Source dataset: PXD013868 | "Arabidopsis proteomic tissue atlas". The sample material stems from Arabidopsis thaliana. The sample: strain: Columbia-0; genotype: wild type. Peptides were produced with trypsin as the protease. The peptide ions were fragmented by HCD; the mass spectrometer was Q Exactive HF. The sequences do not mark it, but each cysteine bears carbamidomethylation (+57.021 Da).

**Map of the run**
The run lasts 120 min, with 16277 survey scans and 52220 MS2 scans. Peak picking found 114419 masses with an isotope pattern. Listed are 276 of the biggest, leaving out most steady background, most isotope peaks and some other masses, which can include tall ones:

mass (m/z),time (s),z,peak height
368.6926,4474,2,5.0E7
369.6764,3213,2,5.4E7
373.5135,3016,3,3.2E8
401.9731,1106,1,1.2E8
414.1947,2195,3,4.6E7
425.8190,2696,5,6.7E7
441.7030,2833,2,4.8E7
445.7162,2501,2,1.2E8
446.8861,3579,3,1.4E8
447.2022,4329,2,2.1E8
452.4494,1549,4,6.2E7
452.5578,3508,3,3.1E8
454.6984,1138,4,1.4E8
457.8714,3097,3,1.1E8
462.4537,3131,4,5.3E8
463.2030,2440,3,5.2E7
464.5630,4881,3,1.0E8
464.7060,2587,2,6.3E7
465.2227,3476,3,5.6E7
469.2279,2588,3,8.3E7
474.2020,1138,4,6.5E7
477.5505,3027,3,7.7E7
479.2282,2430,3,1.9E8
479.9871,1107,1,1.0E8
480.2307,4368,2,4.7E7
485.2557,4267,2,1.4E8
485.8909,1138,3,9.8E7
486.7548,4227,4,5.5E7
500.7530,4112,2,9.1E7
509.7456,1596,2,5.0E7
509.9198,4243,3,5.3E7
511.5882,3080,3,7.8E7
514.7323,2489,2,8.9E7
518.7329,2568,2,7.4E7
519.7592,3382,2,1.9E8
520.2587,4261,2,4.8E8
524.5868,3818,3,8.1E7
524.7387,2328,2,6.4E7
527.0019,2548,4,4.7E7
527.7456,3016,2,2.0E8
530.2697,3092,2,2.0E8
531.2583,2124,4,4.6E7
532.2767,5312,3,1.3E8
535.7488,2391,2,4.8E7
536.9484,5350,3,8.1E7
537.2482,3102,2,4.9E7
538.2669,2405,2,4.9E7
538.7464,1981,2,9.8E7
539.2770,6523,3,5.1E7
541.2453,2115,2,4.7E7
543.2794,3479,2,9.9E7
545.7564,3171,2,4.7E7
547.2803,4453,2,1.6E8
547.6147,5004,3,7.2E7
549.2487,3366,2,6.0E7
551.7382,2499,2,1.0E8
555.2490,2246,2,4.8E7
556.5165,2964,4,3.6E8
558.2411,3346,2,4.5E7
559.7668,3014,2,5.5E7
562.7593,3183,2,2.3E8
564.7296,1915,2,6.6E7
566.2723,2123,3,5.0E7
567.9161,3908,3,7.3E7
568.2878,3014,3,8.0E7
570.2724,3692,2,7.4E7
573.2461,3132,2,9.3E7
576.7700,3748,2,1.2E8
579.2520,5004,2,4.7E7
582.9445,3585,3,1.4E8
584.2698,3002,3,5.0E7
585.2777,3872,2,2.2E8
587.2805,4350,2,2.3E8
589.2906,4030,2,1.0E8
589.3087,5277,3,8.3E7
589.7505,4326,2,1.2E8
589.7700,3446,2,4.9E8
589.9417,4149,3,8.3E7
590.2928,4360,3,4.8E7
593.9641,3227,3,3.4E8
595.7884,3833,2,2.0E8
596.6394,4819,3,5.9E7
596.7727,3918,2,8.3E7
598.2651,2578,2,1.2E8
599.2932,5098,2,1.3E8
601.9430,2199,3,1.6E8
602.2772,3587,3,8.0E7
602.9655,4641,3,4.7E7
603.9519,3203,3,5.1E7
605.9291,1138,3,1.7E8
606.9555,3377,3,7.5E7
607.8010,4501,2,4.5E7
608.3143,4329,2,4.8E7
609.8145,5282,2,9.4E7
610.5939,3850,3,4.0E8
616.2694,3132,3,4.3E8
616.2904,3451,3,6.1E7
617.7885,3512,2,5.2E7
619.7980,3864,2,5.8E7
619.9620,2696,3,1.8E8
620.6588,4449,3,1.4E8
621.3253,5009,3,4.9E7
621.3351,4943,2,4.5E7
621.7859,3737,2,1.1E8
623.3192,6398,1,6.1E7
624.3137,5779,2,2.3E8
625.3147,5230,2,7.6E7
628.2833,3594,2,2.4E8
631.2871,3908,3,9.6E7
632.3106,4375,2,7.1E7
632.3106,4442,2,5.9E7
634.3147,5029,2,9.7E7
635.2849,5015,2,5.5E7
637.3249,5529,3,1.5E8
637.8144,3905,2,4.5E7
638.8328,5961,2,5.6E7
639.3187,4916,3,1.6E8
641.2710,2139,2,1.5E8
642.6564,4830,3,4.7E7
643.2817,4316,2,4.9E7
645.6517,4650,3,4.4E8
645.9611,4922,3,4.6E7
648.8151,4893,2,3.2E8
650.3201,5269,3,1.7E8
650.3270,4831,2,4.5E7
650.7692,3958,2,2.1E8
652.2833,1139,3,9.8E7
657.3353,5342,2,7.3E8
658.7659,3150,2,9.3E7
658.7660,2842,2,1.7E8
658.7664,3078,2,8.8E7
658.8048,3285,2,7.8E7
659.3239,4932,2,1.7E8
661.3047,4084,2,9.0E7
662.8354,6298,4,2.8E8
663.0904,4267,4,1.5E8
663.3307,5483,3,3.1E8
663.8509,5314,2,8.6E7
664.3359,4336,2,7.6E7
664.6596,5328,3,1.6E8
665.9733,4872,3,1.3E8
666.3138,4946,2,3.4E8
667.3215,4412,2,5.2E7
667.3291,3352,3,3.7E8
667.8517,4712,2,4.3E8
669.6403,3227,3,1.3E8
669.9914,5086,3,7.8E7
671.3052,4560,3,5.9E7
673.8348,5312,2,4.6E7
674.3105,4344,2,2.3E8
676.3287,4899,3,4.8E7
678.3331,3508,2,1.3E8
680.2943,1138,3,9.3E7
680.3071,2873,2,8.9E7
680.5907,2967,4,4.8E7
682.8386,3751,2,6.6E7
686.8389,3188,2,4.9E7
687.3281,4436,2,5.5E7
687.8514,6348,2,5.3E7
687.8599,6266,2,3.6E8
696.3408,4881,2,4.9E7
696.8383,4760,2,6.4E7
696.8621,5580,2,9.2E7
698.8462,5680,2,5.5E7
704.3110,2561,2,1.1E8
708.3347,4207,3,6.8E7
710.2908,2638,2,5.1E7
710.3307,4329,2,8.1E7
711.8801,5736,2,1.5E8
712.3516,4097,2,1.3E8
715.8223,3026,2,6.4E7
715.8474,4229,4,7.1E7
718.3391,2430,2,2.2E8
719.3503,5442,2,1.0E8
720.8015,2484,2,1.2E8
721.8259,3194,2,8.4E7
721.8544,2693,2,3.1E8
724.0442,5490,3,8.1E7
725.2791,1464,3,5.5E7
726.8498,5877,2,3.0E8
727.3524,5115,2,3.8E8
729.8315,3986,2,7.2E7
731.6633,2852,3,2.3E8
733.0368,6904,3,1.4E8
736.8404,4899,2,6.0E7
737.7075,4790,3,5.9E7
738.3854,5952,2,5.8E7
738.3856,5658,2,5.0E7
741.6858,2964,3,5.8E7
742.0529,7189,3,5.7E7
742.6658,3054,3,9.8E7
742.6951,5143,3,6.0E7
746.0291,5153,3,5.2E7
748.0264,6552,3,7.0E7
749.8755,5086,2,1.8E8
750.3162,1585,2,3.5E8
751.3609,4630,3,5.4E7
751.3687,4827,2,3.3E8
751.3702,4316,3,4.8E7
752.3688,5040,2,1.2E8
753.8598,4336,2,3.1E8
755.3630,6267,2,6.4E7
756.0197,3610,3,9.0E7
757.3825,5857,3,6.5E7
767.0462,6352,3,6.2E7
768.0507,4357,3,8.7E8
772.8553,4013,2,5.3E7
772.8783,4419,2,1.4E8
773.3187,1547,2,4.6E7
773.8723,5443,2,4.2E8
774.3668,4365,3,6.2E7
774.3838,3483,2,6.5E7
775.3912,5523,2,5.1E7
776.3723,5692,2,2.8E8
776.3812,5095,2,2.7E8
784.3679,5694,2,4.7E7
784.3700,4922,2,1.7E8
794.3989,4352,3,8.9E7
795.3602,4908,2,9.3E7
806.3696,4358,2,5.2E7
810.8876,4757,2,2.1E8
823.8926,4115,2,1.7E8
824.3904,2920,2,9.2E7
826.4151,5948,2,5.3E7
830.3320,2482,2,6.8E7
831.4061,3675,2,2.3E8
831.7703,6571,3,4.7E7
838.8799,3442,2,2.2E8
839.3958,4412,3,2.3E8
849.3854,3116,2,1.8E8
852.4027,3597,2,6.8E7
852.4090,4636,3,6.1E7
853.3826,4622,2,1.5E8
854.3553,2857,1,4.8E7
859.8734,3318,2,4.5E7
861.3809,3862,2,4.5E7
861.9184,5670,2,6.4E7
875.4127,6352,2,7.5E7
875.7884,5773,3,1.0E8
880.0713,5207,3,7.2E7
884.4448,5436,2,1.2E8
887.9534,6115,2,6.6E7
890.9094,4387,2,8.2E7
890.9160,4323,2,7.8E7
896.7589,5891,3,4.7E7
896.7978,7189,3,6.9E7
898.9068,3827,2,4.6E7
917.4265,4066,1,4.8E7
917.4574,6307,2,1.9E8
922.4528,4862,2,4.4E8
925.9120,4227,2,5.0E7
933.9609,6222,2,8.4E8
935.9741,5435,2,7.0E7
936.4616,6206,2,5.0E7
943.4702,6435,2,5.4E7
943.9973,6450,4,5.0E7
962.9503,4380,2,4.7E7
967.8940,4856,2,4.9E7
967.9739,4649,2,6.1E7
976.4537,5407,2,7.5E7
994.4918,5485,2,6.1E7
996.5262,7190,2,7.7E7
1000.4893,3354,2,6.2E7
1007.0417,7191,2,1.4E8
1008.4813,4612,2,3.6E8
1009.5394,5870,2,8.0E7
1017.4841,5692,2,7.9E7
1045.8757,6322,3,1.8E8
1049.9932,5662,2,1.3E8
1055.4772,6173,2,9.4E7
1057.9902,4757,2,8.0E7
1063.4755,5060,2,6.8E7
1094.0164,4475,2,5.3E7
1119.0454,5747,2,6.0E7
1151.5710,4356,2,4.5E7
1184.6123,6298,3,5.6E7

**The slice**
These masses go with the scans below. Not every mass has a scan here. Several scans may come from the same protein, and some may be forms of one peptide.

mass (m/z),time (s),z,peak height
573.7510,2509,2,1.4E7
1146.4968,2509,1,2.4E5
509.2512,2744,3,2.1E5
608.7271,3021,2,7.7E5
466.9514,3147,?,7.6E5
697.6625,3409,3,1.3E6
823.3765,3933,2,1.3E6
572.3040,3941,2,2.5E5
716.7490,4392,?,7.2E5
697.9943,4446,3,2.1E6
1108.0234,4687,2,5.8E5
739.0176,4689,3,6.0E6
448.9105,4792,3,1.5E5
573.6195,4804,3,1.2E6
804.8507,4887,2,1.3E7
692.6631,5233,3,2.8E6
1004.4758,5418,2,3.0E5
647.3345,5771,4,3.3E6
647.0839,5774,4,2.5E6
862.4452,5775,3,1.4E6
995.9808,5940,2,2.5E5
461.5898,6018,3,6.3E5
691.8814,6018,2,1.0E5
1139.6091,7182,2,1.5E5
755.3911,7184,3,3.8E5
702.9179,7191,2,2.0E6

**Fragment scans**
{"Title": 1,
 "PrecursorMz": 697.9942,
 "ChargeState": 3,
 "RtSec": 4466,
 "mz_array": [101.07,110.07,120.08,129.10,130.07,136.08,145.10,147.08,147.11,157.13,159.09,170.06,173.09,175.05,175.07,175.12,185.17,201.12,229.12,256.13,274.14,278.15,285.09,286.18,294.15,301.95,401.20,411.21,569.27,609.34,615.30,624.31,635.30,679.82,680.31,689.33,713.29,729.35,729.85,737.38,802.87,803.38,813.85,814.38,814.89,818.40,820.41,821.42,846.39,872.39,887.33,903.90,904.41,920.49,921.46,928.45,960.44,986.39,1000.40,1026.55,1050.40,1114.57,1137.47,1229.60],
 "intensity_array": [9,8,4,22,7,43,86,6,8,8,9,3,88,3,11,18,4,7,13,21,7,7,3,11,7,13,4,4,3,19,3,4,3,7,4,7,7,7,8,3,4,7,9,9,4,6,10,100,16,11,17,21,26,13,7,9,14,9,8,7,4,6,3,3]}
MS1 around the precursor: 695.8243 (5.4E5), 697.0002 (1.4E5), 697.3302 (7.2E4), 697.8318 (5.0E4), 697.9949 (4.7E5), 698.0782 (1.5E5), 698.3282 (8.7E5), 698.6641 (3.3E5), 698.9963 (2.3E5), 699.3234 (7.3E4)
Peptide: TALDSM(+15.99)VEDGHVPDSSLFR (prob. 0.99)
Peaks accounted for: 110.07 -> immonium H; 120.08 -> immonium F; 145.10 -> a2; 147.08 -> internal-SS-CO; 173.09 -> b2; 175.07 -> internal-SS; 175.12 -> y1; 201.12 -> internal-SL; 229.12 -> internal-LD; 286.18 -> b3; 401.20 -> b4; 411.21 -> y7^2+; 609.34 -> y5; 615.30 -> y11^2+; 679.82 -> y12^2+; 729.35 -> y13^2+; 729.85 -> y13^2+ M+1; 802.87 -> y14^2+; 803.38 -> y14^2+ M+1; 821.42 -> y7; 846.39 -> y15^2+; 903.90 -> y16^2+; 904.41 -> y16^2+ M+1; 920.49 -> y8; 928.45 -> y17-CH4SO^2+; 960.44 -> y17^2+; 1114.57 -> y10; 1229.60 -> y11

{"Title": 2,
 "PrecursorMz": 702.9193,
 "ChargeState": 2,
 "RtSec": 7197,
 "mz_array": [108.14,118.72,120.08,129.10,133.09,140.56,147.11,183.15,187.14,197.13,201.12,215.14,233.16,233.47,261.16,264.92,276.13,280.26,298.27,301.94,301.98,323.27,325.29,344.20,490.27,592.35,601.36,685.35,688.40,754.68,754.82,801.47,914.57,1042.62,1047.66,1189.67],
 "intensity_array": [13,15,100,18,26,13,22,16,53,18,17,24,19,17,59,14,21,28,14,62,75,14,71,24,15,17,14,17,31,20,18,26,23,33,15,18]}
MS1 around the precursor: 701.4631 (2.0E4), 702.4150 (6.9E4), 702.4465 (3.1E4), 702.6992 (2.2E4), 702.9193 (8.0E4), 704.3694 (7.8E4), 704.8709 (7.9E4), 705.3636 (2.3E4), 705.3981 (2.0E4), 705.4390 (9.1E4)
Peptide: ITFGALLSNILNK with an M+1 precursor (prob. 0.99)
Peaks accounted for: 120.08 -> immonium F; 129.10 -> y1-H2O; 147.11 -> y1; 187.14 -> a2; 197.13 -> b2-H2O; 201.12 -> internal-LS; 215.14 -> b2; 261.16 -> y2; 276.13 -> internal-FGA; 344.20 -> b3-H2O; 490.27 -> b5; 601.36 -> y5; 688.40 -> y6; 801.47 -> y7; 914.57 -> y8; 1042.62 -> y10

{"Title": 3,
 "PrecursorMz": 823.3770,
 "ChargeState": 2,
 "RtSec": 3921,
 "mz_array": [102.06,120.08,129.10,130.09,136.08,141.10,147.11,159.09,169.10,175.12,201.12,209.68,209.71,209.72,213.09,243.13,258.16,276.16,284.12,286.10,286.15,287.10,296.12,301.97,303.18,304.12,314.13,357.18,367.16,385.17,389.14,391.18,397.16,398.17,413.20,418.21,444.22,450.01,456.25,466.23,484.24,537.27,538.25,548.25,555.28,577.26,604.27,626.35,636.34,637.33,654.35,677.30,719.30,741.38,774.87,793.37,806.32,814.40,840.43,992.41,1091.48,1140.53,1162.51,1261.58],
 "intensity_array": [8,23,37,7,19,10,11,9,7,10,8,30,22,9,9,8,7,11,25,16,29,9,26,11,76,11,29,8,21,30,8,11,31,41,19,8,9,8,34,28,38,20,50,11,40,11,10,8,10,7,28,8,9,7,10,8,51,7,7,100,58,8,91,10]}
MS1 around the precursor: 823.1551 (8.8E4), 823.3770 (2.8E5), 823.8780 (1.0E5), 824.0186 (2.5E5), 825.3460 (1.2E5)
Peptide: APDTVAVWSDADDQR (prob. 0.99)
Peaks accounted for: 141.10 -> a2; 159.09 -> immonium W; 169.10 -> b2; 175.12 -> y1; 201.12 -> internal-TV; 213.09 -> internal-PD; 284.12 -> b3; 286.15 -> y2-NH3; 296.12 -> internal-PDT-H2O; 303.18 -> y2; 314.13 -> internal-PDT; 357.18 -> a4; 367.16 -> b4-H2O; 385.17 -> b4; 389.14 -> internal-WSD; 413.20 -> internal-PDTV; 418.21 -> y3; 456.25 -> a5; 466.23 -> b5-H2O; 484.24 -> b5; 537.27 -> b6-H2O; 555.28 -> b6; 604.27 -> y5; 626.35 -> a7; 636.34 -> b7-H2O; 654.35 -> b7; 719.30 -> y6; 806.32 -> y7; 840.43 -> b8; 992.41 -> y8; 1091.48 -> y9; 1162.51 -> y10; 1261.58 -> y11

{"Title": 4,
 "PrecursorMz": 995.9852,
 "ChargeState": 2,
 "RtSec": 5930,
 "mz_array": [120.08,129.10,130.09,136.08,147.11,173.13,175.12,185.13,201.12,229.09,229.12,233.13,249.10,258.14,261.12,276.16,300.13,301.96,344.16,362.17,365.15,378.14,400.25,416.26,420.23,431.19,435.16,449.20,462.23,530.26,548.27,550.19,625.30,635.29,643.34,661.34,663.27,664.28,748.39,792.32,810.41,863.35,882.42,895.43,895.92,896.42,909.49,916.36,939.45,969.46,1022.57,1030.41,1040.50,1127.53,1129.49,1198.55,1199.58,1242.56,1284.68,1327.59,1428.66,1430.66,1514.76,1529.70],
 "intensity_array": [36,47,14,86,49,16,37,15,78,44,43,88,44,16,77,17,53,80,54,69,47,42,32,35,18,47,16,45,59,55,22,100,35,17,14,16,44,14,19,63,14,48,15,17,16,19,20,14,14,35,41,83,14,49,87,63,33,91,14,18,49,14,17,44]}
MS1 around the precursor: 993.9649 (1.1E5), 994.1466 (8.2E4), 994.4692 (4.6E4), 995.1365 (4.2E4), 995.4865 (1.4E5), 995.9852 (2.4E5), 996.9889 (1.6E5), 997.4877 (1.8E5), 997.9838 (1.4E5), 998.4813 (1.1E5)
Peptide: ISPYTSVLVNCMYWEK with an M+1 precursor (prob. 0.99)
Peaks accounted for: 129.10 -> y1-H2O; 130.09 -> y1-NH3; 136.08 -> immonium Y; 147.11 -> y1; 173.13 -> a2; 201.12 -> b2; 258.14 -> y2-H2O; 276.16 -> y2; 344.16 -> internal-PYT-H2O; 362.17 -> internal-PYT; 449.20 -> internal-SPYT; 462.23 -> y3; 548.27 -> internal-PYTSV; 625.30 -> y4; 748.39 -> b7; 895.43 -> y14^2+; 916.36 -> y6; 1030.41 -> y7; 1129.49 -> y8; 1242.56 -> y9; 1428.66 -> y11; 1529.70 -> y12

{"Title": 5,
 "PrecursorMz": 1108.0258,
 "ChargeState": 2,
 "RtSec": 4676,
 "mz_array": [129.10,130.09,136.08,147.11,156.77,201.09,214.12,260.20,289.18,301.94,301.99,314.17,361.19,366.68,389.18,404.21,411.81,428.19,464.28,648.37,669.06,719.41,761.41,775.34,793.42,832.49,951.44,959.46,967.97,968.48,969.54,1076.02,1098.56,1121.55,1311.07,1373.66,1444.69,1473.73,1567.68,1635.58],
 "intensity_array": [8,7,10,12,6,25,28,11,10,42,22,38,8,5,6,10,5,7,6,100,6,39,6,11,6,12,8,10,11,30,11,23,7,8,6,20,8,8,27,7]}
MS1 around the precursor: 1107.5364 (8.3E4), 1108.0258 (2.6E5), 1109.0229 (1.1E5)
Peptide: AEIYSDYM(+15.99)QEHLAPSGFLK (prob. 0.99)
Peaks accounted for: 129.10 -> y1-H2O; 130.09 -> y1-NH3; 136.08 -> immonium Y; 147.11 -> y1; 201.09 -> b2; 260.20 -> y2; 314.17 -> b3; 389.18 -> internal-PSGF; 464.28 -> y4; 648.37 -> y6; 719.41 -> y7; 775.34 -> b13-H2O^2+; 832.49 -> y8; 951.44 -> y16^2+; 969.54 -> y9; 1076.02 -> precursor-CH4SO^2+; 1567.68 -> b13

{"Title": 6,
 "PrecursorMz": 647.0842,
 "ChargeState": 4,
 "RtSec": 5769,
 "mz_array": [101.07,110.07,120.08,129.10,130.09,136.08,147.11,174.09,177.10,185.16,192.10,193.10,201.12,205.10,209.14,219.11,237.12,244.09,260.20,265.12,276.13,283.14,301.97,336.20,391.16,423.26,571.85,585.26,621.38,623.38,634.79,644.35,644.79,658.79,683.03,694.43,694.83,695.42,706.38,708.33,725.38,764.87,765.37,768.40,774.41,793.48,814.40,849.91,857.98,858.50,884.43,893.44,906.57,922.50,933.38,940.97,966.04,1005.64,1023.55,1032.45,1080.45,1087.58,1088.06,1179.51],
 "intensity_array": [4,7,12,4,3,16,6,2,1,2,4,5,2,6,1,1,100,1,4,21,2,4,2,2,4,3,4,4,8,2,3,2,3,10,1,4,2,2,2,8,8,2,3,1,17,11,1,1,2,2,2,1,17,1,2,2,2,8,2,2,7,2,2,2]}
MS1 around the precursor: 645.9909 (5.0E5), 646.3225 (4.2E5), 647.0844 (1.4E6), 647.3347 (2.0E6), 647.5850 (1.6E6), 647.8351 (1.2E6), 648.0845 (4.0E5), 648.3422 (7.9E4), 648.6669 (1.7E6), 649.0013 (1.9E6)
Peptide: TYFGADSEEKTDVHVIVASLYLK (prob. 0.99)
Peaks accounted for: 110.07 -> immonium H; 120.08 -> immonium F; 129.10 -> y1-H2O; 130.09 -> y1-NH3; 136.08 -> immonium Y; 147.11 -> y1; 177.10 -> internal-FG-CO; 201.12 -> internal-SL; 205.10 -> internal-FG; 237.12 -> a2; 244.09 -> internal-GAD; 260.20 -> y2; 265.12 -> b2; 276.13 -> internal-FGA; 336.20 -> internal-VHV; 391.16 -> internal-FGAD; 423.26 -> y3; 571.85 -> y10^2+; 621.38 -> y11^2+; 623.38 -> y5; 644.35 -> y17^3+; 706.38 -> y19^3+; 725.38 -> y20^3+; 774.41 -> y21^3+; 793.48 -> y7; 906.57 -> y8; 922.50 -> y16^2+; 966.04 -> y17^2+; 1005.64 -> y9; 1023.55 -> y18^2+; 1087.58 -> y20^2+

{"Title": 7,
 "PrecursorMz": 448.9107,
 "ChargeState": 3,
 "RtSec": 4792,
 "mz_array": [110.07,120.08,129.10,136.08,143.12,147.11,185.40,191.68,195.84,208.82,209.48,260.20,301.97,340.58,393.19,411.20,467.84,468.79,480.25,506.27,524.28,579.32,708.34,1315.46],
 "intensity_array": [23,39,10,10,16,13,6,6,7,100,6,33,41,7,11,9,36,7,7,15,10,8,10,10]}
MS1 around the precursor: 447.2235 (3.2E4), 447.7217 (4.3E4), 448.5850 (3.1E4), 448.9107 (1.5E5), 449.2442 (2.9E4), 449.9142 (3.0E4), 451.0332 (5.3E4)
Peptide: HTATLLEFGDIK (prob. 0.99)
Peaks accounted for: 110.07 -> immonium H; 120.08 -> immonium F; 129.10 -> y1-H2O; 147.11 -> y1; 260.20 -> y2; 393.19 -> b4-H2O; 411.20 -> b4; 506.27 -> b5-H2O; 524.28 -> b5; 579.32 -> y5; 708.34 -> y6

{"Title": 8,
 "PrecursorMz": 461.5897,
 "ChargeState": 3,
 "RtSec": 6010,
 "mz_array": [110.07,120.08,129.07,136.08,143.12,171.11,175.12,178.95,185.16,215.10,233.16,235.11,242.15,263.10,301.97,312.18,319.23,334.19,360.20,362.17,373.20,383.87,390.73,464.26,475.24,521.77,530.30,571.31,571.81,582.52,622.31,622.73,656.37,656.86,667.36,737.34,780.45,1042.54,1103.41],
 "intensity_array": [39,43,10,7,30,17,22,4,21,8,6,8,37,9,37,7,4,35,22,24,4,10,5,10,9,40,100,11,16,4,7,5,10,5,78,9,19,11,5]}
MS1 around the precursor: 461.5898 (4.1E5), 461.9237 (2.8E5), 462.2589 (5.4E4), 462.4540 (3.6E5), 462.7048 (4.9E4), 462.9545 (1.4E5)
Peptide: AGLVDFLHGLGQR (prob. 0.99)
Peaks accounted for: 110.07 -> immonium H; 120.08 -> immonium F; 129.07 -> b2; 143.12 -> internal-GL-CO; 171.11 -> internal-GL; 175.12 -> y1; 215.10 -> internal-VD; 235.11 -> internal-DF-CO; 242.15 -> b3; 263.10 -> internal-DF; 334.19 -> y6^2+; 360.20 -> y3; 362.17 -> internal-VDF; 390.73 -> y7^2+; 464.26 -> y8^2+; 521.77 -> y9^2+; 530.30 -> y5; 571.31 -> y10^2+; 656.37 -> y12^2+; 667.36 -> y6; 780.45 -> y7; 1042.54 -> y9

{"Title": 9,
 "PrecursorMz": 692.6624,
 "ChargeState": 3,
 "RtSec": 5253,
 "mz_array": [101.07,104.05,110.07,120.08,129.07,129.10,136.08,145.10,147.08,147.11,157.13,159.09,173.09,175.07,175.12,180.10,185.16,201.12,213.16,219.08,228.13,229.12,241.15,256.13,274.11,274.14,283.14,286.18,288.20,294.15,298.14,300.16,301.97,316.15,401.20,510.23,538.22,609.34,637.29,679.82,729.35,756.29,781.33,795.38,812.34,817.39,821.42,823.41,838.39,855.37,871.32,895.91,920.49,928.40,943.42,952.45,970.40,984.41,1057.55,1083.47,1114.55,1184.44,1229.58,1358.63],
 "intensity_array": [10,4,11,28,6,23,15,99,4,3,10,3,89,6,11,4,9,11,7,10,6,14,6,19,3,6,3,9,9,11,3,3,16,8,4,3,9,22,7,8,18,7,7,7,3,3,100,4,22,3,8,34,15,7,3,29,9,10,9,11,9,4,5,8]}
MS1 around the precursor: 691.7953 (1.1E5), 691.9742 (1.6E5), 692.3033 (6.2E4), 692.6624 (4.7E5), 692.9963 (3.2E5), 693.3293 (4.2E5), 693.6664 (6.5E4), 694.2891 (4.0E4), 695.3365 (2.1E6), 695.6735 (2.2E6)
Compared with scan 1, the neutral mass is about 16.00 Da lighter. Recurring here: that scan's y1, y5, y7, y8, y10, y11, y12^2+ and y13^2+. Shifted by that mass, divided by the ion's charge: scan 1's y15^2+ to 838.39, y16^2+ to 895.91, y17^2+ to 952.45.
Peptide: TALDSMVEDGHVPDSSLFR (prob. 0.99)
Peaks accounted for: 104.05 -> immonium M; 110.07 -> immonium H; 120.08 -> immonium F; 145.10 -> a2; 147.08 -> internal-SS-CO; 173.09 -> b2; 175.07 -> internal-SS; 175.12 -> y1; 201.12 -> internal-SL; 219.08 -> internal-SM; 229.12 -> internal-LD; 286.18 -> b3; 298.14 -> internal-LDS-H2O; 300.16 -> internal-ALD; 316.15 -> internal-LDS; 401.20 -> b4; 609.34 -> y5; 679.82 -> y12^2+; 729.35 -> y13^2+; 812.34 -> b16-H2O^2+; 821.42 -> y7; 838.39 -> y15^2+; 895.91 -> y16^2+; 920.49 -> y8; 952.45 -> y17^2+; 1057.55 -> y9; 1114.55 -> y10; 1229.58 -> y11; 1358.63 -> y12

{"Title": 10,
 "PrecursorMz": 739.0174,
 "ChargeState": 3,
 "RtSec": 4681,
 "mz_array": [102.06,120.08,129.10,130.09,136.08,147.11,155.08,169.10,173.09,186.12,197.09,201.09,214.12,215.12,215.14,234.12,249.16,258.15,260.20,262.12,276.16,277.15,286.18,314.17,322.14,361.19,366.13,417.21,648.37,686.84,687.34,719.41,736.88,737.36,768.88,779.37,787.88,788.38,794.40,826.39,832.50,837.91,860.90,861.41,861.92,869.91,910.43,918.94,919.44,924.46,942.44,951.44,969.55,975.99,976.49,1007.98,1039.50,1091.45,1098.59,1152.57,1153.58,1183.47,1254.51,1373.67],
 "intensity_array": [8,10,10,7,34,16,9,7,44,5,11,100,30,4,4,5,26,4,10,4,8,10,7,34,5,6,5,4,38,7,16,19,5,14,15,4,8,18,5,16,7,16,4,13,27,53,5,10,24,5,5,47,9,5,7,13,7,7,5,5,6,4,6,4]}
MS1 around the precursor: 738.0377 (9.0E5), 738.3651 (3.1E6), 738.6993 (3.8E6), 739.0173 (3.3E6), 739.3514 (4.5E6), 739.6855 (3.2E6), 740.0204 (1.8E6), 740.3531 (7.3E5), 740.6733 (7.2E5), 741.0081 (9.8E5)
The same neutral mass as scan 5, at another charge and at about the same time. Shared peaks include scan 5's b3, y1, y2, y6, y7, y8, y9 and y16^2+.
Peptide: AEIYSDYM(+15.99)QEHLAPSGFLK (prob. 0.99)
Peaks accounted for: 102.06 -> immonium E; 120.08 -> immonium F; 129.10 -> y1-H2O; 130.09 -> y1-NH3; 136.08 -> immonium Y; 147.11 -> y1; 169.10 -> internal-AP; 173.09 -> a2; 201.09 -> b2; 249.16 -> internal-IY-CO; 260.20 -> y2; 277.15 -> internal-IY; 286.18 -> a3; 314.17 -> b3; 366.13 -> internal-YSD; 648.37 -> y6; 687.34 -> y12^2+; 719.41 -> y7; 736.88 -> y13-CH4SO^2+; 768.88 -> y13^2+; 794.40 -> y14-CH4SO^2+; 826.39 -> y14^2+; 832.50 -> y8; 837.91 -> y15-CH4SO^2+; 860.90 -> y15-H2O^2+; 869.91 -> y15^2+; 919.44 -> y16-CH4SO^2+; 942.44 -> y16-H2O^2+; 951.44 -> y16^2+; 969.55 -> y9; 975.99 -> y17-CH4SO^2+; 976.49 -> y17-CH4SO^2+ M+1; 1007.98 -> y17^2+; 1098.59 -> y10

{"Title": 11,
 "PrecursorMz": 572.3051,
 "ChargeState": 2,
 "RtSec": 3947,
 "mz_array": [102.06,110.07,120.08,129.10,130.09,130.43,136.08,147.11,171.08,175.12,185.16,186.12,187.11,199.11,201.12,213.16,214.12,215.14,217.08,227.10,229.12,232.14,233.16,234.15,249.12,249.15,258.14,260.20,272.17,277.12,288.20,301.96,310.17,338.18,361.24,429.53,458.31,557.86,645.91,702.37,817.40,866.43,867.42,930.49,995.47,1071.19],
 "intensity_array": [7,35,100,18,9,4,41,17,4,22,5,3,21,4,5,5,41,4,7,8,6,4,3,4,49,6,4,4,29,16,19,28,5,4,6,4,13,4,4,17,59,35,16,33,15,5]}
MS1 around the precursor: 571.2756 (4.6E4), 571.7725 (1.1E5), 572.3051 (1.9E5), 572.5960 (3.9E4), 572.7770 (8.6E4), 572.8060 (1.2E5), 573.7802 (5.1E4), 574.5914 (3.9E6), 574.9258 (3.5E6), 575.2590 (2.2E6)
Peptide: GGVIDEDALVR (prob. 0.85)
Peaks accounted for: 102.06 -> immonium E; 175.12 -> y1; 186.12 -> a3; 214.12 -> b3; 458.31 -> y4; 702.37 -> y6; 817.40 -> y7; 930.49 -> y8

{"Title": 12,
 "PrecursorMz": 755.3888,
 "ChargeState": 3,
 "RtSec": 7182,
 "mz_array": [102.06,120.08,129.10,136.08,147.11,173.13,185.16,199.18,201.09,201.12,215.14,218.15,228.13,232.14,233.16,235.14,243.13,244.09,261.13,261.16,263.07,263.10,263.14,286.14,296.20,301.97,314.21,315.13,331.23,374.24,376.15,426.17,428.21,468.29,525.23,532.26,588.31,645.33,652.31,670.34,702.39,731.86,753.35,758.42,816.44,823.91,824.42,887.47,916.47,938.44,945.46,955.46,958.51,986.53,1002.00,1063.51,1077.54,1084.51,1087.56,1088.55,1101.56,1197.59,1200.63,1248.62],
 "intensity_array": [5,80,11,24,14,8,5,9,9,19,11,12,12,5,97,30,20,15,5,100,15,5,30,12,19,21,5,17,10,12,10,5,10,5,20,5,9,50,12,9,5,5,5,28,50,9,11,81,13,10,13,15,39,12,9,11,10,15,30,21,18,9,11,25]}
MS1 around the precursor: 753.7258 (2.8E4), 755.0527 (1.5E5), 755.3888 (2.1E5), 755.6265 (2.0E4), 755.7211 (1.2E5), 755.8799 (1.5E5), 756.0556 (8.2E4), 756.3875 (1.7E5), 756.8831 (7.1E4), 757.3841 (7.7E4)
Peptide: FLINEALDM(+15.99)IEAAGGSFHLAK with an M+1 precursor (prob. 0.99)
Peaks accounted for: 102.06 -> immonium E; 120.08 -> immonium F; 129.10 -> y1-H2O; 147.11 -> y1; 201.09 -> internal-EA; 201.12 -> y2-NH3; 215.14 -> internal-IE-CO; 218.15 -> y2; 228.13 -> internal-IN; 233.16 -> a2; 243.13 -> internal-IE; 244.09 -> internal-NE; 261.13 -> internal-M(+15.99)I; 261.16 -> b2; 263.07 -> internal-DM(+15.99); 314.21 -> y3-NH3; 315.13 -> internal-NEA; 331.23 -> y3; 374.24 -> b3; 376.15 -> internal-LDM(+15.99); 428.21 -> internal-INEA; 468.29 -> y4; 702.39 -> y6; 731.86 -> y14^2+; 816.44 -> y8; 823.91 -> y16^2+; 824.42 -> y16^2+ M+1; 887.47 -> y9; 916.47 -> b8; 945.46 -> y18^2+; 958.51 -> y10; 1002.00 -> y19^2+; 1063.51 -> b9; 1087.56 -> y11; 1200.63 -> y12

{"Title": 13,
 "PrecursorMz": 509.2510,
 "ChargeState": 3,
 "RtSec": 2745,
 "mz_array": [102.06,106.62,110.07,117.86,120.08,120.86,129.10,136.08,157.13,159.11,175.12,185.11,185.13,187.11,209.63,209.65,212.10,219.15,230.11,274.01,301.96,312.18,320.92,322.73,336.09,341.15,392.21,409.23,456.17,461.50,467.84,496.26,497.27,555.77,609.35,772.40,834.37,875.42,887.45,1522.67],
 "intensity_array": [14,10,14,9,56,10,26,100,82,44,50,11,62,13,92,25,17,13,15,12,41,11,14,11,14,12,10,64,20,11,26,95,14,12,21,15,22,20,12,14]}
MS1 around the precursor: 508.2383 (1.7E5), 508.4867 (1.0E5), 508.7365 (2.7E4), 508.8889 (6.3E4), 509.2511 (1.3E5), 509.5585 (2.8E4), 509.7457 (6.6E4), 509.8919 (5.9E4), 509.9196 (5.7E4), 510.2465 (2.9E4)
Peptide: LANPNEDYISPHR (prob. 0.99)
Peaks accounted for: 102.06 -> immonium E; 110.07 -> immonium H; 136.08 -> immonium Y; 157.13 -> a2; 175.12 -> y1; 185.13 -> b2; 212.10 -> internal-NP; 312.18 -> y2; 341.15 -> internal-PNE; 392.21 -> y3-NH3; 409.23 -> y3; 456.17 -> internal-PNED; 496.26 -> y4; 609.35 -> y5; 772.40 -> y6; 887.45 -> y7

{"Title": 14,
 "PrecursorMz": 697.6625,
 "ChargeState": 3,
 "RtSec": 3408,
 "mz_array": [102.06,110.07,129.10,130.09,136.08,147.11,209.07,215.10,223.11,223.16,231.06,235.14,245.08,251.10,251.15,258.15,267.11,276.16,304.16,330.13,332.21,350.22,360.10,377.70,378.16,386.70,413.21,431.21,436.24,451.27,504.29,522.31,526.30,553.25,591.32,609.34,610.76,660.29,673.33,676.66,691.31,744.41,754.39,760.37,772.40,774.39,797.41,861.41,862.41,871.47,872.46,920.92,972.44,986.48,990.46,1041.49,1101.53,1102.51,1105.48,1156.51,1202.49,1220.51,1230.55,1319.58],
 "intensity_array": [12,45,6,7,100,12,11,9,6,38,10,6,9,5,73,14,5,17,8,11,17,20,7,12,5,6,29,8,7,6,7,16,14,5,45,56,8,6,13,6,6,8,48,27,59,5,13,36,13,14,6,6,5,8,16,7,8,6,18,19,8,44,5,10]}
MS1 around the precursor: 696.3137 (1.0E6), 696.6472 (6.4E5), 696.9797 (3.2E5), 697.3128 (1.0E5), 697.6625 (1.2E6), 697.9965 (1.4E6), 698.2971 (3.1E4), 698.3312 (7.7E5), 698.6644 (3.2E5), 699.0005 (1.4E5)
Peptide: HLVTASYVDDETSM(+15.99)LHEK (prob. 0.99)
Peaks accounted for: 102.06 -> immonium E; 110.07 -> immonium H; 129.10 -> y1-H2O; 130.09 -> y1-NH3; 136.08 -> immonium Y; 147.11 -> y1; 215.10 -> internal-VD; 223.11 -> internal-SY-CO; 223.16 -> a2; 231.06 -> internal-DD; 245.08 -> internal-DE; 251.10 -> internal-SY; 251.15 -> b2; 258.15 -> y2-H2O; 267.11 -> internal-HE; 276.16 -> y2; 330.13 -> internal-VDD; 332.21 -> b3-H2O; 350.22 -> b3; 360.10 -> internal-DDE; 377.70 -> b7-H2O^2+; 386.70 -> b7^2+; 413.21 -> y3; 431.21 -> y7^2+; 436.24 -> b8^2+; 451.27 -> b4; 504.29 -> b5-H2O; 526.30 -> y4; 553.25 -> y9^2+; 591.32 -> b6-H2O; 609.34 -> b6; 610.76 -> y10^2+; 660.29 -> y11^2+; 673.33 -> y5; 744.41 -> a7; 754.39 -> b7-H2O; 760.37 -> y6; 772.40 -> b7; 797.41 -> y7-CH4SO; 861.41 -> y7; 871.47 -> b8; 920.92 -> y16^2+; 972.44 -> y8-H2O; 990.46 -> y8; 1041.49 -> y9-CH4SO; 1101.53 -> b10; 1105.48 -> y9; 1156.51 -> y10-CH4SO; 1202.49 -> y10-H2O; 1220.51 -> y10; 1319.58 -> y11

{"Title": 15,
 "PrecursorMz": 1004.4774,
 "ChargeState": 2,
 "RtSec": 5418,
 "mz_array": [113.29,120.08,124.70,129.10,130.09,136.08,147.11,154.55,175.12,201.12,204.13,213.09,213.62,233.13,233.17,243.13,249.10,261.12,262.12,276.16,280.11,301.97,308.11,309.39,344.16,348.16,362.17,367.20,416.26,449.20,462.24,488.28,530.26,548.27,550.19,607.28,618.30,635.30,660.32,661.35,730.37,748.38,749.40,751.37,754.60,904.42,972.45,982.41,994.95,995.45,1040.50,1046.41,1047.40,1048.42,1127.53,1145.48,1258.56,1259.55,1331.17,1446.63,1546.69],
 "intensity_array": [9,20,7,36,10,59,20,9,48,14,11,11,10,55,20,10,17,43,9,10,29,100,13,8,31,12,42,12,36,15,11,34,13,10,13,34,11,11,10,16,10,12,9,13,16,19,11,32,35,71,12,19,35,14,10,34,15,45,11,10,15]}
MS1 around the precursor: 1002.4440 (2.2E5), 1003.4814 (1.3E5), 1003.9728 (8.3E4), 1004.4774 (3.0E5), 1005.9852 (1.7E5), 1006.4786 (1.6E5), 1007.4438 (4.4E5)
Peptide: ISPYTSVLVNCM(+15.99)YWEK with an M+2 precursor (prob. 0.90)
Peaks accounted for: 129.10 -> y1-H2O; 130.09 -> y1-NH3; 136.08 -> immonium Y; 147.11 -> y1; 201.12 -> b2; 276.16 -> y2; 344.16 -> internal-PYT-H2O; 348.16 -> internal-SPY; 362.17 -> internal-PYT; 449.20 -> internal-SPYT; 462.24 -> y3; 548.27 -> internal-PYTSV; 607.28 -> y4-H2O; 730.37 -> b7-H2O; 748.38 -> b7; 982.41 -> y7-CH4SO; 994.95 -> precursor-NH3^2+; 995.45 -> precursor-NH3^2+ M+1; 1046.41 -> y7; 1145.48 -> y8; 1258.56 -> y9; 1259.55 -> y9 M+1

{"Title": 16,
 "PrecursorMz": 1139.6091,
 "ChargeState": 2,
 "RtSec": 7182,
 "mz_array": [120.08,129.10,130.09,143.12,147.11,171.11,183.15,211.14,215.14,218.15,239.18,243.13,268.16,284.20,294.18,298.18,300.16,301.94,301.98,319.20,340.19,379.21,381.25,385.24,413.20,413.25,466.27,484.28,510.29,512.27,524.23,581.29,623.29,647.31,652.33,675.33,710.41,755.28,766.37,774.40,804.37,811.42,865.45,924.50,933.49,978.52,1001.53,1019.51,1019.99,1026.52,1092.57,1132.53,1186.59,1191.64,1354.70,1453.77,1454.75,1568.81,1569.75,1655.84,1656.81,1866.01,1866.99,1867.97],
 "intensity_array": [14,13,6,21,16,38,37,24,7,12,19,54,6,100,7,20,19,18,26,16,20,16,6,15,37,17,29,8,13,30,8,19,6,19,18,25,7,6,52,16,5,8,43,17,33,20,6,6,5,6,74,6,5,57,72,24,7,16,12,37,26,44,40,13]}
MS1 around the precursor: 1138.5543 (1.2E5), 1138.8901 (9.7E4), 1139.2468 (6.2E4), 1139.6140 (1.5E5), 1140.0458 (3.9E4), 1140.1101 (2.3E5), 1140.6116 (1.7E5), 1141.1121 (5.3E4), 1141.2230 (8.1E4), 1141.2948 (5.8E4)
Peptide: GIIEPISDVYVNLVNADFTAK (prob. 0.90)
Peaks accounted for: 120.08 -> immonium F; 129.10 -> y1-H2O; 130.09 -> y1-NH3; 143.12 -> a2; 147.11 -> y1; 171.11 -> b2; 183.15 -> internal-PI-CO; 211.14 -> internal-PI; 215.14 -> internal-IE-CO; 218.15 -> y2; 243.13 -> internal-IE; 284.20 -> b3; 298.18 -> internal-PIS; 319.20 -> y3; 340.19 -> internal-IEP; 413.20 -> internal-PISD; 466.27 -> y4; 510.29 -> b5; 581.29 -> y5; 652.33 -> y6; 675.33 -> internal-PISDVY; 710.41 -> b7; 766.37 -> y7; 865.45 -> y8; 924.50 -> b9; 933.49 -> y17^2+; 978.52 -> y9; 1092.57 -> y10; 1191.64 -> y11; 1354.70 -> y12; 1453.77 -> y13; 1568.81 -> y14; 1655.84 -> y15

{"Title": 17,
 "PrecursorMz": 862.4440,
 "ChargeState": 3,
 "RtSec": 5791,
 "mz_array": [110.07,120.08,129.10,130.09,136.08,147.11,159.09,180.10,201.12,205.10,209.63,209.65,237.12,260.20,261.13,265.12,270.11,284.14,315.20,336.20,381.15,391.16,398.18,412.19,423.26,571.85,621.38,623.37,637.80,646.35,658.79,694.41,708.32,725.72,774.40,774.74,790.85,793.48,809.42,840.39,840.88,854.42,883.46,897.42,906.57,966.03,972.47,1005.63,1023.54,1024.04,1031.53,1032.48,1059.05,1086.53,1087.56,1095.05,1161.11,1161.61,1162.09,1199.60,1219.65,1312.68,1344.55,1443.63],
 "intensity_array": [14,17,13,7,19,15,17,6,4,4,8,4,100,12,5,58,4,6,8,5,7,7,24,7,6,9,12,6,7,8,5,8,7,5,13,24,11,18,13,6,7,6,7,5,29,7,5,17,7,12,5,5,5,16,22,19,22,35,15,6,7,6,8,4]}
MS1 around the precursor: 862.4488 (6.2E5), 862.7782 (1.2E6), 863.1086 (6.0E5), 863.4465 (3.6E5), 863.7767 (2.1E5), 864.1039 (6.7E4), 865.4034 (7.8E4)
The same neutral mass as scan 6, at another charge and at about the same time. Shared peaks include scan 6's y7, y8, y9, y10^2+, y11^2+, y17^2+, y18^2+ and y21^3+.
Peptide: TYFGADSEEKTDVHVIVASLYLK (prob. 0.99)
Peaks accounted for: 110.07 -> immonium H; 120.08 -> immonium F; 129.10 -> y1-H2O; 130.09 -> y1-NH3; 136.08 -> immonium Y; 147.11 -> y1; 201.12 -> internal-SL; 205.10 -> internal-FG; 237.12 -> a2; 260.20 -> y2; 265.12 -> b2; 336.20 -> internal-VHV; 391.16 -> internal-FGAD; 412.19 -> b3; 423.26 -> y3; 571.85 -> y10^2+; 621.38 -> y11^2+; 623.37 -> y5; 694.41 -> y6; 774.40 -> y21^3+; 774.74 -> y21^3+ M+1; 790.85 -> b14^2+; 793.48 -> y7; 840.39 -> b15^2+; 840.88 -> b15^2+ M+1; 906.57 -> y8; 966.03 -> y17^2+; 1005.63 -> y9; 1023.54 -> y18^2+; 1024.04 -> y18^2+ M+1; 1059.05 -> y19^2+; 1161.11 -> y21^2+; 1161.61 -> y21^2+ M+1; 1344.55 -> b12; 1443.63 -> b13

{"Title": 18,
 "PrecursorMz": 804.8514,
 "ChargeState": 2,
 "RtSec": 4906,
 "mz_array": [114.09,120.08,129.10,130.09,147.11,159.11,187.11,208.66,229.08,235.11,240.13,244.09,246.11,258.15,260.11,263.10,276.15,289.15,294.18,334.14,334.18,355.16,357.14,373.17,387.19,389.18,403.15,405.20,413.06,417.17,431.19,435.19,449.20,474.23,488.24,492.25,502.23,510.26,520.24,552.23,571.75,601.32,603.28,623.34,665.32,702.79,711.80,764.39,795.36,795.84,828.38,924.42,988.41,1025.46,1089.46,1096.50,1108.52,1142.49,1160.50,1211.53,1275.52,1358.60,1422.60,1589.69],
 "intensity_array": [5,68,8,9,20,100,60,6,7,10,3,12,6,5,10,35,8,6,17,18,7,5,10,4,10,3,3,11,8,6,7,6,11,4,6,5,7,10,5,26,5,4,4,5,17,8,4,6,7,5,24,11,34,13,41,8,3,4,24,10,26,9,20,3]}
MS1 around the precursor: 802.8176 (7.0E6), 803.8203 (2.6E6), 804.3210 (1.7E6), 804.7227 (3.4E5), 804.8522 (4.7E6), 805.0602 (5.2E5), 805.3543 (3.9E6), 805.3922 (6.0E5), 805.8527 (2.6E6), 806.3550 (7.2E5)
Peptide: SVFDATCYLM(+15.99)EEK (prob. 0.99)
Peaks accounted for: 120.08 -> immonium F; 129.10 -> y1-H2O; 130.09 -> y1-NH3; 147.11 -> y1; 159.11 -> a2; 187.11 -> b2; 235.11 -> internal-FD-CO; 258.15 -> y2-H2O; 263.10 -> internal-FD; 276.15 -> y2; 334.14 -> internal-FDA; 334.18 -> b3; 387.19 -> y3-H2O; 405.20 -> y3; 431.19 -> b4-H2O; 435.19 -> internal-FDAT; 449.20 -> b4; 488.24 -> y4-CH4SO; 492.25 -> a5; 502.23 -> b5-H2O; 520.24 -> b5; 552.23 -> y4; 571.75 -> y9-H2O^2+; 601.32 -> y5-CH4SO; 603.28 -> b6-H2O; 665.32 -> y5; 702.79 -> y11-H2O^2+; 711.80 -> y11^2+; 795.84 -> precursor-H2O^2+; 828.38 -> y6; 988.41 -> y7; 1025.46 -> y8-CH4SO; 1089.46 -> y8; 1096.50 -> y9-CH4SO; 1142.49 -> y9-H2O; 1160.50 -> y9; 1211.53 -> y10-CH4SO; 1275.52 -> y10; 1358.60 -> y11-CH4SO; 1422.60 -> y11

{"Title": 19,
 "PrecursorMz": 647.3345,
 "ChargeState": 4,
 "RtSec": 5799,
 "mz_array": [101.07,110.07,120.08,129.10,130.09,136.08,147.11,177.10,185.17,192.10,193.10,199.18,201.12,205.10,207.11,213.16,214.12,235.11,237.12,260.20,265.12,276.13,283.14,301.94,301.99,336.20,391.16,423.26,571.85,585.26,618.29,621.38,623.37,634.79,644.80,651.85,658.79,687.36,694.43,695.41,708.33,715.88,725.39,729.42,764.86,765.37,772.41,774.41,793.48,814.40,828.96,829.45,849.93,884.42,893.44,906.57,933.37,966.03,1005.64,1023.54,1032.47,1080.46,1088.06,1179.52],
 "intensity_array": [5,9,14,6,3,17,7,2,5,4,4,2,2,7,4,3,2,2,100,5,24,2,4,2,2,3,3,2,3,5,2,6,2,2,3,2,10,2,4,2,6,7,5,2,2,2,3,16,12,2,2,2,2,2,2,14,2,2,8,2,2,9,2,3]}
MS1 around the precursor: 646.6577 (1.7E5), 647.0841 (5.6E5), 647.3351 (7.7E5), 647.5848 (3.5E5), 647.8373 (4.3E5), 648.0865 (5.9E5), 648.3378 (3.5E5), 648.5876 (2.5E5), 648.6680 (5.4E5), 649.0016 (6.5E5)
Peptide: TYFGADSEEKTDVHVIVASLYLK with an M+1 precursor (prob. 0.99)
Peaks accounted for: 110.07 -> immonium H; 120.08 -> immonium F; 129.10 -> y1-H2O; 130.09 -> y1-NH3; 136.08 -> immonium Y; 147.11 -> y1; 177.10 -> internal-FG-CO; 185.17 -> internal-VI-CO; 201.12 -> internal-SL; 205.10 -> internal-FG; 213.16 -> internal-VI; 237.12 -> a2; 260.20 -> y2; 265.12 -> b2; 276.13 -> internal-FGA; 336.20 -> internal-VHV; 391.16 -> internal-FGAD; 423.26 -> y3; 571.85 -> y10^2+; 621.38 -> y11^2+; 725.39 -> y20^3+; 729.42 -> y13^2+; 774.41 -> y21^3+; 793.48 -> y7; 906.57 -> y8; 966.03 -> y17^2+; 1005.64 -> y9; 1023.54 -> y18^2+

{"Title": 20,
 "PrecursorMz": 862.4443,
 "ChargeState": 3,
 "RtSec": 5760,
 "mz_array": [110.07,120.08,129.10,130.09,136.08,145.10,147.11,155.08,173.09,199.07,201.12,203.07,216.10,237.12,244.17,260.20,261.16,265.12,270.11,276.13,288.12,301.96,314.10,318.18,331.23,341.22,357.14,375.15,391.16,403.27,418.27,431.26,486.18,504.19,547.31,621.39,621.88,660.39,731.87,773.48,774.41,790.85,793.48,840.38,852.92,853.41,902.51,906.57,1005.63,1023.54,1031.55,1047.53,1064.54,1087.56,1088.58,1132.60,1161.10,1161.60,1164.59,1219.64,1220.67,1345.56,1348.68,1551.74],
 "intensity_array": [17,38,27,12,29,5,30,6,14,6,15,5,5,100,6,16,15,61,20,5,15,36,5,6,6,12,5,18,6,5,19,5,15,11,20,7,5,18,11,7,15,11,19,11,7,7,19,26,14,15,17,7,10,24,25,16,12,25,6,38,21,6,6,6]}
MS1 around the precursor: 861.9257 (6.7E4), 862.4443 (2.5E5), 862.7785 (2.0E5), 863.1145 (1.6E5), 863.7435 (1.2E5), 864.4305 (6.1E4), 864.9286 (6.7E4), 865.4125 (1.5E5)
Same precursor as scan 17. The peaks in common include scan 17's y2, y7, y8, y9, y11^2+, y18^2+, y21^2+ and y21^3+.
Peptide: TYFGADSEEKTDVHVIVASLYLK (prob. 0.90)
Peaks accounted for: 110.07 -> immonium H; 120.08 -> immonium F; 129.10 -> y1-H2O; 130.09 -> y1-NH3; 136.08 -> immonium Y; 147.11 -> y1; 201.12 -> internal-SL; 203.07 -> internal-DS; 237.12 -> a2; 260.20 -> y2; 265.12 -> b2; 276.13 -> internal-FGA; 391.16 -> internal-FGAD; 621.39 -> y11^2+; 774.41 -> y21^3+; 790.85 -> b14^2+; 793.48 -> y7; 840.38 -> b15^2+; 906.57 -> y8; 1005.63 -> y9; 1023.54 -> y18^2+; 1087.56 -> y20^2+; 1161.10 -> y21^2+; 1161.60 -> y21^2+ M+1
Likely interfering peptide: ATDSESTEEIIESALK [z=2] - 173.09 -> b2; 288.12 -> b3; 331.23 -> y3; 375.15 -> b4; 418.27 -> y4; 504.19 -> b5; 547.31 -> y5; 660.39 -> y6; 773.48 -> y7; 1132.60 -> y10; 1219.64 -> y11; 1348.68 -> y12

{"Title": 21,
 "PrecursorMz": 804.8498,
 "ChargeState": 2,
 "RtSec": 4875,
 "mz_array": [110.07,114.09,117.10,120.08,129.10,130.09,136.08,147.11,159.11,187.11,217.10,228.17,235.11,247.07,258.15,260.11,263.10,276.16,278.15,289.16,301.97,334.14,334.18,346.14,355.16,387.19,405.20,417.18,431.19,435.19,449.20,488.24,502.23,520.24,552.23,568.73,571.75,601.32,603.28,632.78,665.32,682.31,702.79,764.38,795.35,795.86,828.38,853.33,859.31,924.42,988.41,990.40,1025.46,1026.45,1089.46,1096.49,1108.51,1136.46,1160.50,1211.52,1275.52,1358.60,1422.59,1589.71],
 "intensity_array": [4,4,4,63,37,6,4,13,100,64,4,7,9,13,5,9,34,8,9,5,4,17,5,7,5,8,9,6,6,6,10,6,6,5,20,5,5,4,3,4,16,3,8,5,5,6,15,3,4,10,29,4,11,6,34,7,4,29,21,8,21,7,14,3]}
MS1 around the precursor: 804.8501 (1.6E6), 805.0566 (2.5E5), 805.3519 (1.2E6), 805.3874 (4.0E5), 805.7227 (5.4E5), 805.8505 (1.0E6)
The same precursor as scan 18. The peaks in common include that scan's y4, y5, y6, y7, y8, y9, y10 and y11.
Peptide: SVFDATCYLM(+15.99)EEK (prob. 0.99)
Peaks accounted for: 120.08 -> immonium F; 129.10 -> y1-H2O; 130.09 -> y1-NH3; 136.08 -> immonium Y; 147.11 -> y1; 159.11 -> a2; 187.11 -> b2; 235.11 -> internal-FD-CO; 258.15 -> y2-H2O; 263.10 -> internal-FD; 276.16 -> y2; 334.14 -> internal-FDA; 334.18 -> b3; 387.19 -> y3-H2O; 405.20 -> y3; 431.19 -> b4-H2O; 435.19 -> internal-FDAT; 449.20 -> b4; 488.24 -> y4-CH4SO; 502.23 -> b5-H2O; 520.24 -> b5; 552.23 -> y4; 571.75 -> y9-H2O^2+; 601.32 -> y5-CH4SO; 603.28 -> b6-H2O; 665.32 -> y5; 702.79 -> y11-H2O^2+; 764.38 -> y6-CH4SO; 828.38 -> y6; 924.42 -> y7-CH4SO; 988.41 -> y7; 1025.46 -> y8-CH4SO; 1089.46 -> y8; 1096.49 -> y9-CH4SO; 1160.50 -> y9; 1211.52 -> y10-CH4SO; 1275.52 -> y10; 1422.59 -> y11

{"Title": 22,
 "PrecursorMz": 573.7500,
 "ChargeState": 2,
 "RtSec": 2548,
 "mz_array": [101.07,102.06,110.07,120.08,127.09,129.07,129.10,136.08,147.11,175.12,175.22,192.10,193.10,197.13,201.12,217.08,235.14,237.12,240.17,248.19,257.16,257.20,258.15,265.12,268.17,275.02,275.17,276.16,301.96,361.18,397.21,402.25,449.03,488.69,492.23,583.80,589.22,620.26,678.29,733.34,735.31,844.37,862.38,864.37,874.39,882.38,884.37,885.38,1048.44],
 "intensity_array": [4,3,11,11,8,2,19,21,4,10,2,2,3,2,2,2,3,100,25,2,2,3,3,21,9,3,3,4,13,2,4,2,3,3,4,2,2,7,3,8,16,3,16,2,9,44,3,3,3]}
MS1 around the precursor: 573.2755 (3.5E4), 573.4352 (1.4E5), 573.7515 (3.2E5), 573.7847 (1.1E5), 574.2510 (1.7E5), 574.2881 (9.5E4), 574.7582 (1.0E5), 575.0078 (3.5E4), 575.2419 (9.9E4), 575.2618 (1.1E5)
Peptide: TYFGADSEEK (prob. 0.99)
Peaks accounted for: 101.07 -> internal-GA-CO; 102.06 -> immonium E; 120.08 -> immonium F; 129.07 -> internal-GA; 129.10 -> y1-H2O; 136.08 -> immonium Y; 147.11 -> y1; 217.08 -> internal-SE; 237.12 -> a2; 258.15 -> y2-H2O; 265.12 -> b2; 276.16 -> y2; 492.23 -> y4; 678.29 -> y6; 735.31 -> y7; 864.37 -> y8-H2O; 882.38 -> y8

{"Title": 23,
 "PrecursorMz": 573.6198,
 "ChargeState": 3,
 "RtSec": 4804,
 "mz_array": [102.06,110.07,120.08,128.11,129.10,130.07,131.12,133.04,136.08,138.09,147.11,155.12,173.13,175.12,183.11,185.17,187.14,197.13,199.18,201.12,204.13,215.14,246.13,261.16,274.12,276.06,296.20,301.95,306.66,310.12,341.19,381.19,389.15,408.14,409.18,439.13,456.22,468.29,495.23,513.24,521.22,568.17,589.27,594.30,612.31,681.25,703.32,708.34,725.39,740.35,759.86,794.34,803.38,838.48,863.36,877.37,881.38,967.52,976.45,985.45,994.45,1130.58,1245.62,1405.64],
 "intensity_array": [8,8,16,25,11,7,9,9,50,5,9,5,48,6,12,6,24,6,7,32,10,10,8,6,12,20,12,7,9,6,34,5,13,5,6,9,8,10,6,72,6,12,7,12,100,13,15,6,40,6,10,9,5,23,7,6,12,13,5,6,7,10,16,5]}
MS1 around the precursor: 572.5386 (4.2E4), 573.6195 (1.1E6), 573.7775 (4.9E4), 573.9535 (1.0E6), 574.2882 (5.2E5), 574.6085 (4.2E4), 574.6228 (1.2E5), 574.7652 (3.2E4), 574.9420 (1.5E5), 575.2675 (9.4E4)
Peptide: VTLCDYELIVGDHGK (prob. 0.99)
Peaks accounted for: 102.06 -> immonium E; 110.07 -> immonium H; 129.10 -> y1-H2O; 133.04 -> immonium C(cam); 136.08 -> immonium Y; 147.11 -> y1; 173.13 -> a2; 183.11 -> b2-H2O; 187.14 -> internal-TL-CO; 197.13 -> internal-TL-H2O; 201.12 -> b2; 204.13 -> y2; 215.14 -> internal-TL; 246.13 -> internal-LC-CO; 274.12 -> internal-LC; 276.06 -> internal-CD; 296.20 -> b3-H2O; 306.66 -> y6^2+; 310.12 -> internal-GDH; 341.19 -> y3; 389.15 -> internal-LCD; 408.14 -> internal-DYE; 409.18 -> internal-VGDH; 456.22 -> y4; 495.23 -> y5-H2O; 513.24 -> y5; 521.22 -> internal-DYEL; 568.17 -> internal-CDYE; 589.27 -> b5; 594.30 -> y6-H2O; 612.31 -> y6; 703.32 -> y12^2+; 725.39 -> y7; 759.86 -> y13^2+; 838.48 -> y8; 863.36 -> b7-H2O; 881.38 -> b7; 967.52 -> y9; 976.45 -> b8-H2O; 994.45 -> b8; 1130.58 -> y10; 1245.62 -> y11; 1405.64 -> y12

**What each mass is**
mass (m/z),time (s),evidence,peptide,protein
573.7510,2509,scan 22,TYFGADSEEK,LKR/SDH
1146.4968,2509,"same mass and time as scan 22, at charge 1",TYFGADSEEK,LKR/SDH
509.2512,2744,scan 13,LANPNEDYISPHR,LKR/SDH
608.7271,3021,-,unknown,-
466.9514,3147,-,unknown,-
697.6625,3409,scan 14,HLVTASYVDDETSM(+15.99)LHEK,LKR/SDH
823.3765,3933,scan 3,APDTVAVWSDADDQR,CuAOzeta
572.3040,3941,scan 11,GGVIDEDALVR,PGDH1 (or a close relative)
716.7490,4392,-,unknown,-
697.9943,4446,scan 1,TALDSM(+15.99)VEDGHVPDSSLFR,At2g37230
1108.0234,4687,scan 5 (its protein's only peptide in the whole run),AEIYSDYM(+15.99)QEHLAPSGFLK,Palmitoyl-protein thioesterase 1 (Q93Y57) (rests on one peptide)
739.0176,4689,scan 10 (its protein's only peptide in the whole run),AEIYSDYM(+15.99)QEHLAPSGFLK,Palmitoyl-protein thioesterase 1 (Q93Y57) (rests on one peptide)
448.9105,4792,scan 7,HTATLLEFGDIK,LKR/SDH
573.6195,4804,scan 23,VTLCDYELIVGDHGK,LKR/SDH
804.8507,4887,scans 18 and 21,SVFDATCYLM(+15.99)EEK,LKR/SDH
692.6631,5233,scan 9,TALDSMVEDGHVPDSSLFR,At2g37230
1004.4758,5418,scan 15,ISPYTSVLVNCM(+15.99)YWEK with an M+2 precursor,LKR/SDH
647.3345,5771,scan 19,TYFGADSEEKTDVHVIVASLYLK with an M+1 precursor,LKR/SDH
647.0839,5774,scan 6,TYFGADSEEKTDVHVIVASLYLK,LKR/SDH
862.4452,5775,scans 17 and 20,TYFGADSEEKTDVHVIVASLYLK,LKR/SDH
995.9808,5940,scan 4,ISPYTSVLVNCMYWEK with an M+1 precursor,LKR/SDH
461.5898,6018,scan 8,AGLVDFLHGLGQR,LKR/SDH
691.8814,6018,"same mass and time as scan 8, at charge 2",AGLVDFLHGLGQR,LKR/SDH
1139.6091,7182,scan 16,GIIEPISDVYVNLVNADFTAK,PGDH1
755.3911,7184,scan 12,FLINEALDM(+15.99)IEAAGGSFHLAK with an M+1 precursor,LKR/SDH
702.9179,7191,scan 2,ITFGALLSNILNK with an M+1 precursor,LKR/SDH

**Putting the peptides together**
- Scans 2, 4, 6, 7, 8, 12, 13, 14, 15, 17, 18, 19, 20, 21, 22 and 23: 11 peptides of Alpha-aminoadipic semialdehyde synthase (LKR/SDH, Q9SMZ4). These scans cover residues 128-142, 154-166, 308-323, 492-512, 547-559, 619-641, 698-715, 885-897, 950-962 and 992-1003 of its 1064 residues.
- Scans 11 and 16: 2 peptides of D-3-phosphoglycerate dehydrogenase 1, chloroplastic (PGDH1, O49485). These scans cover residues 292-302 and 437-457 of its 603 residues. 1 of the peptides could also come from a close relative.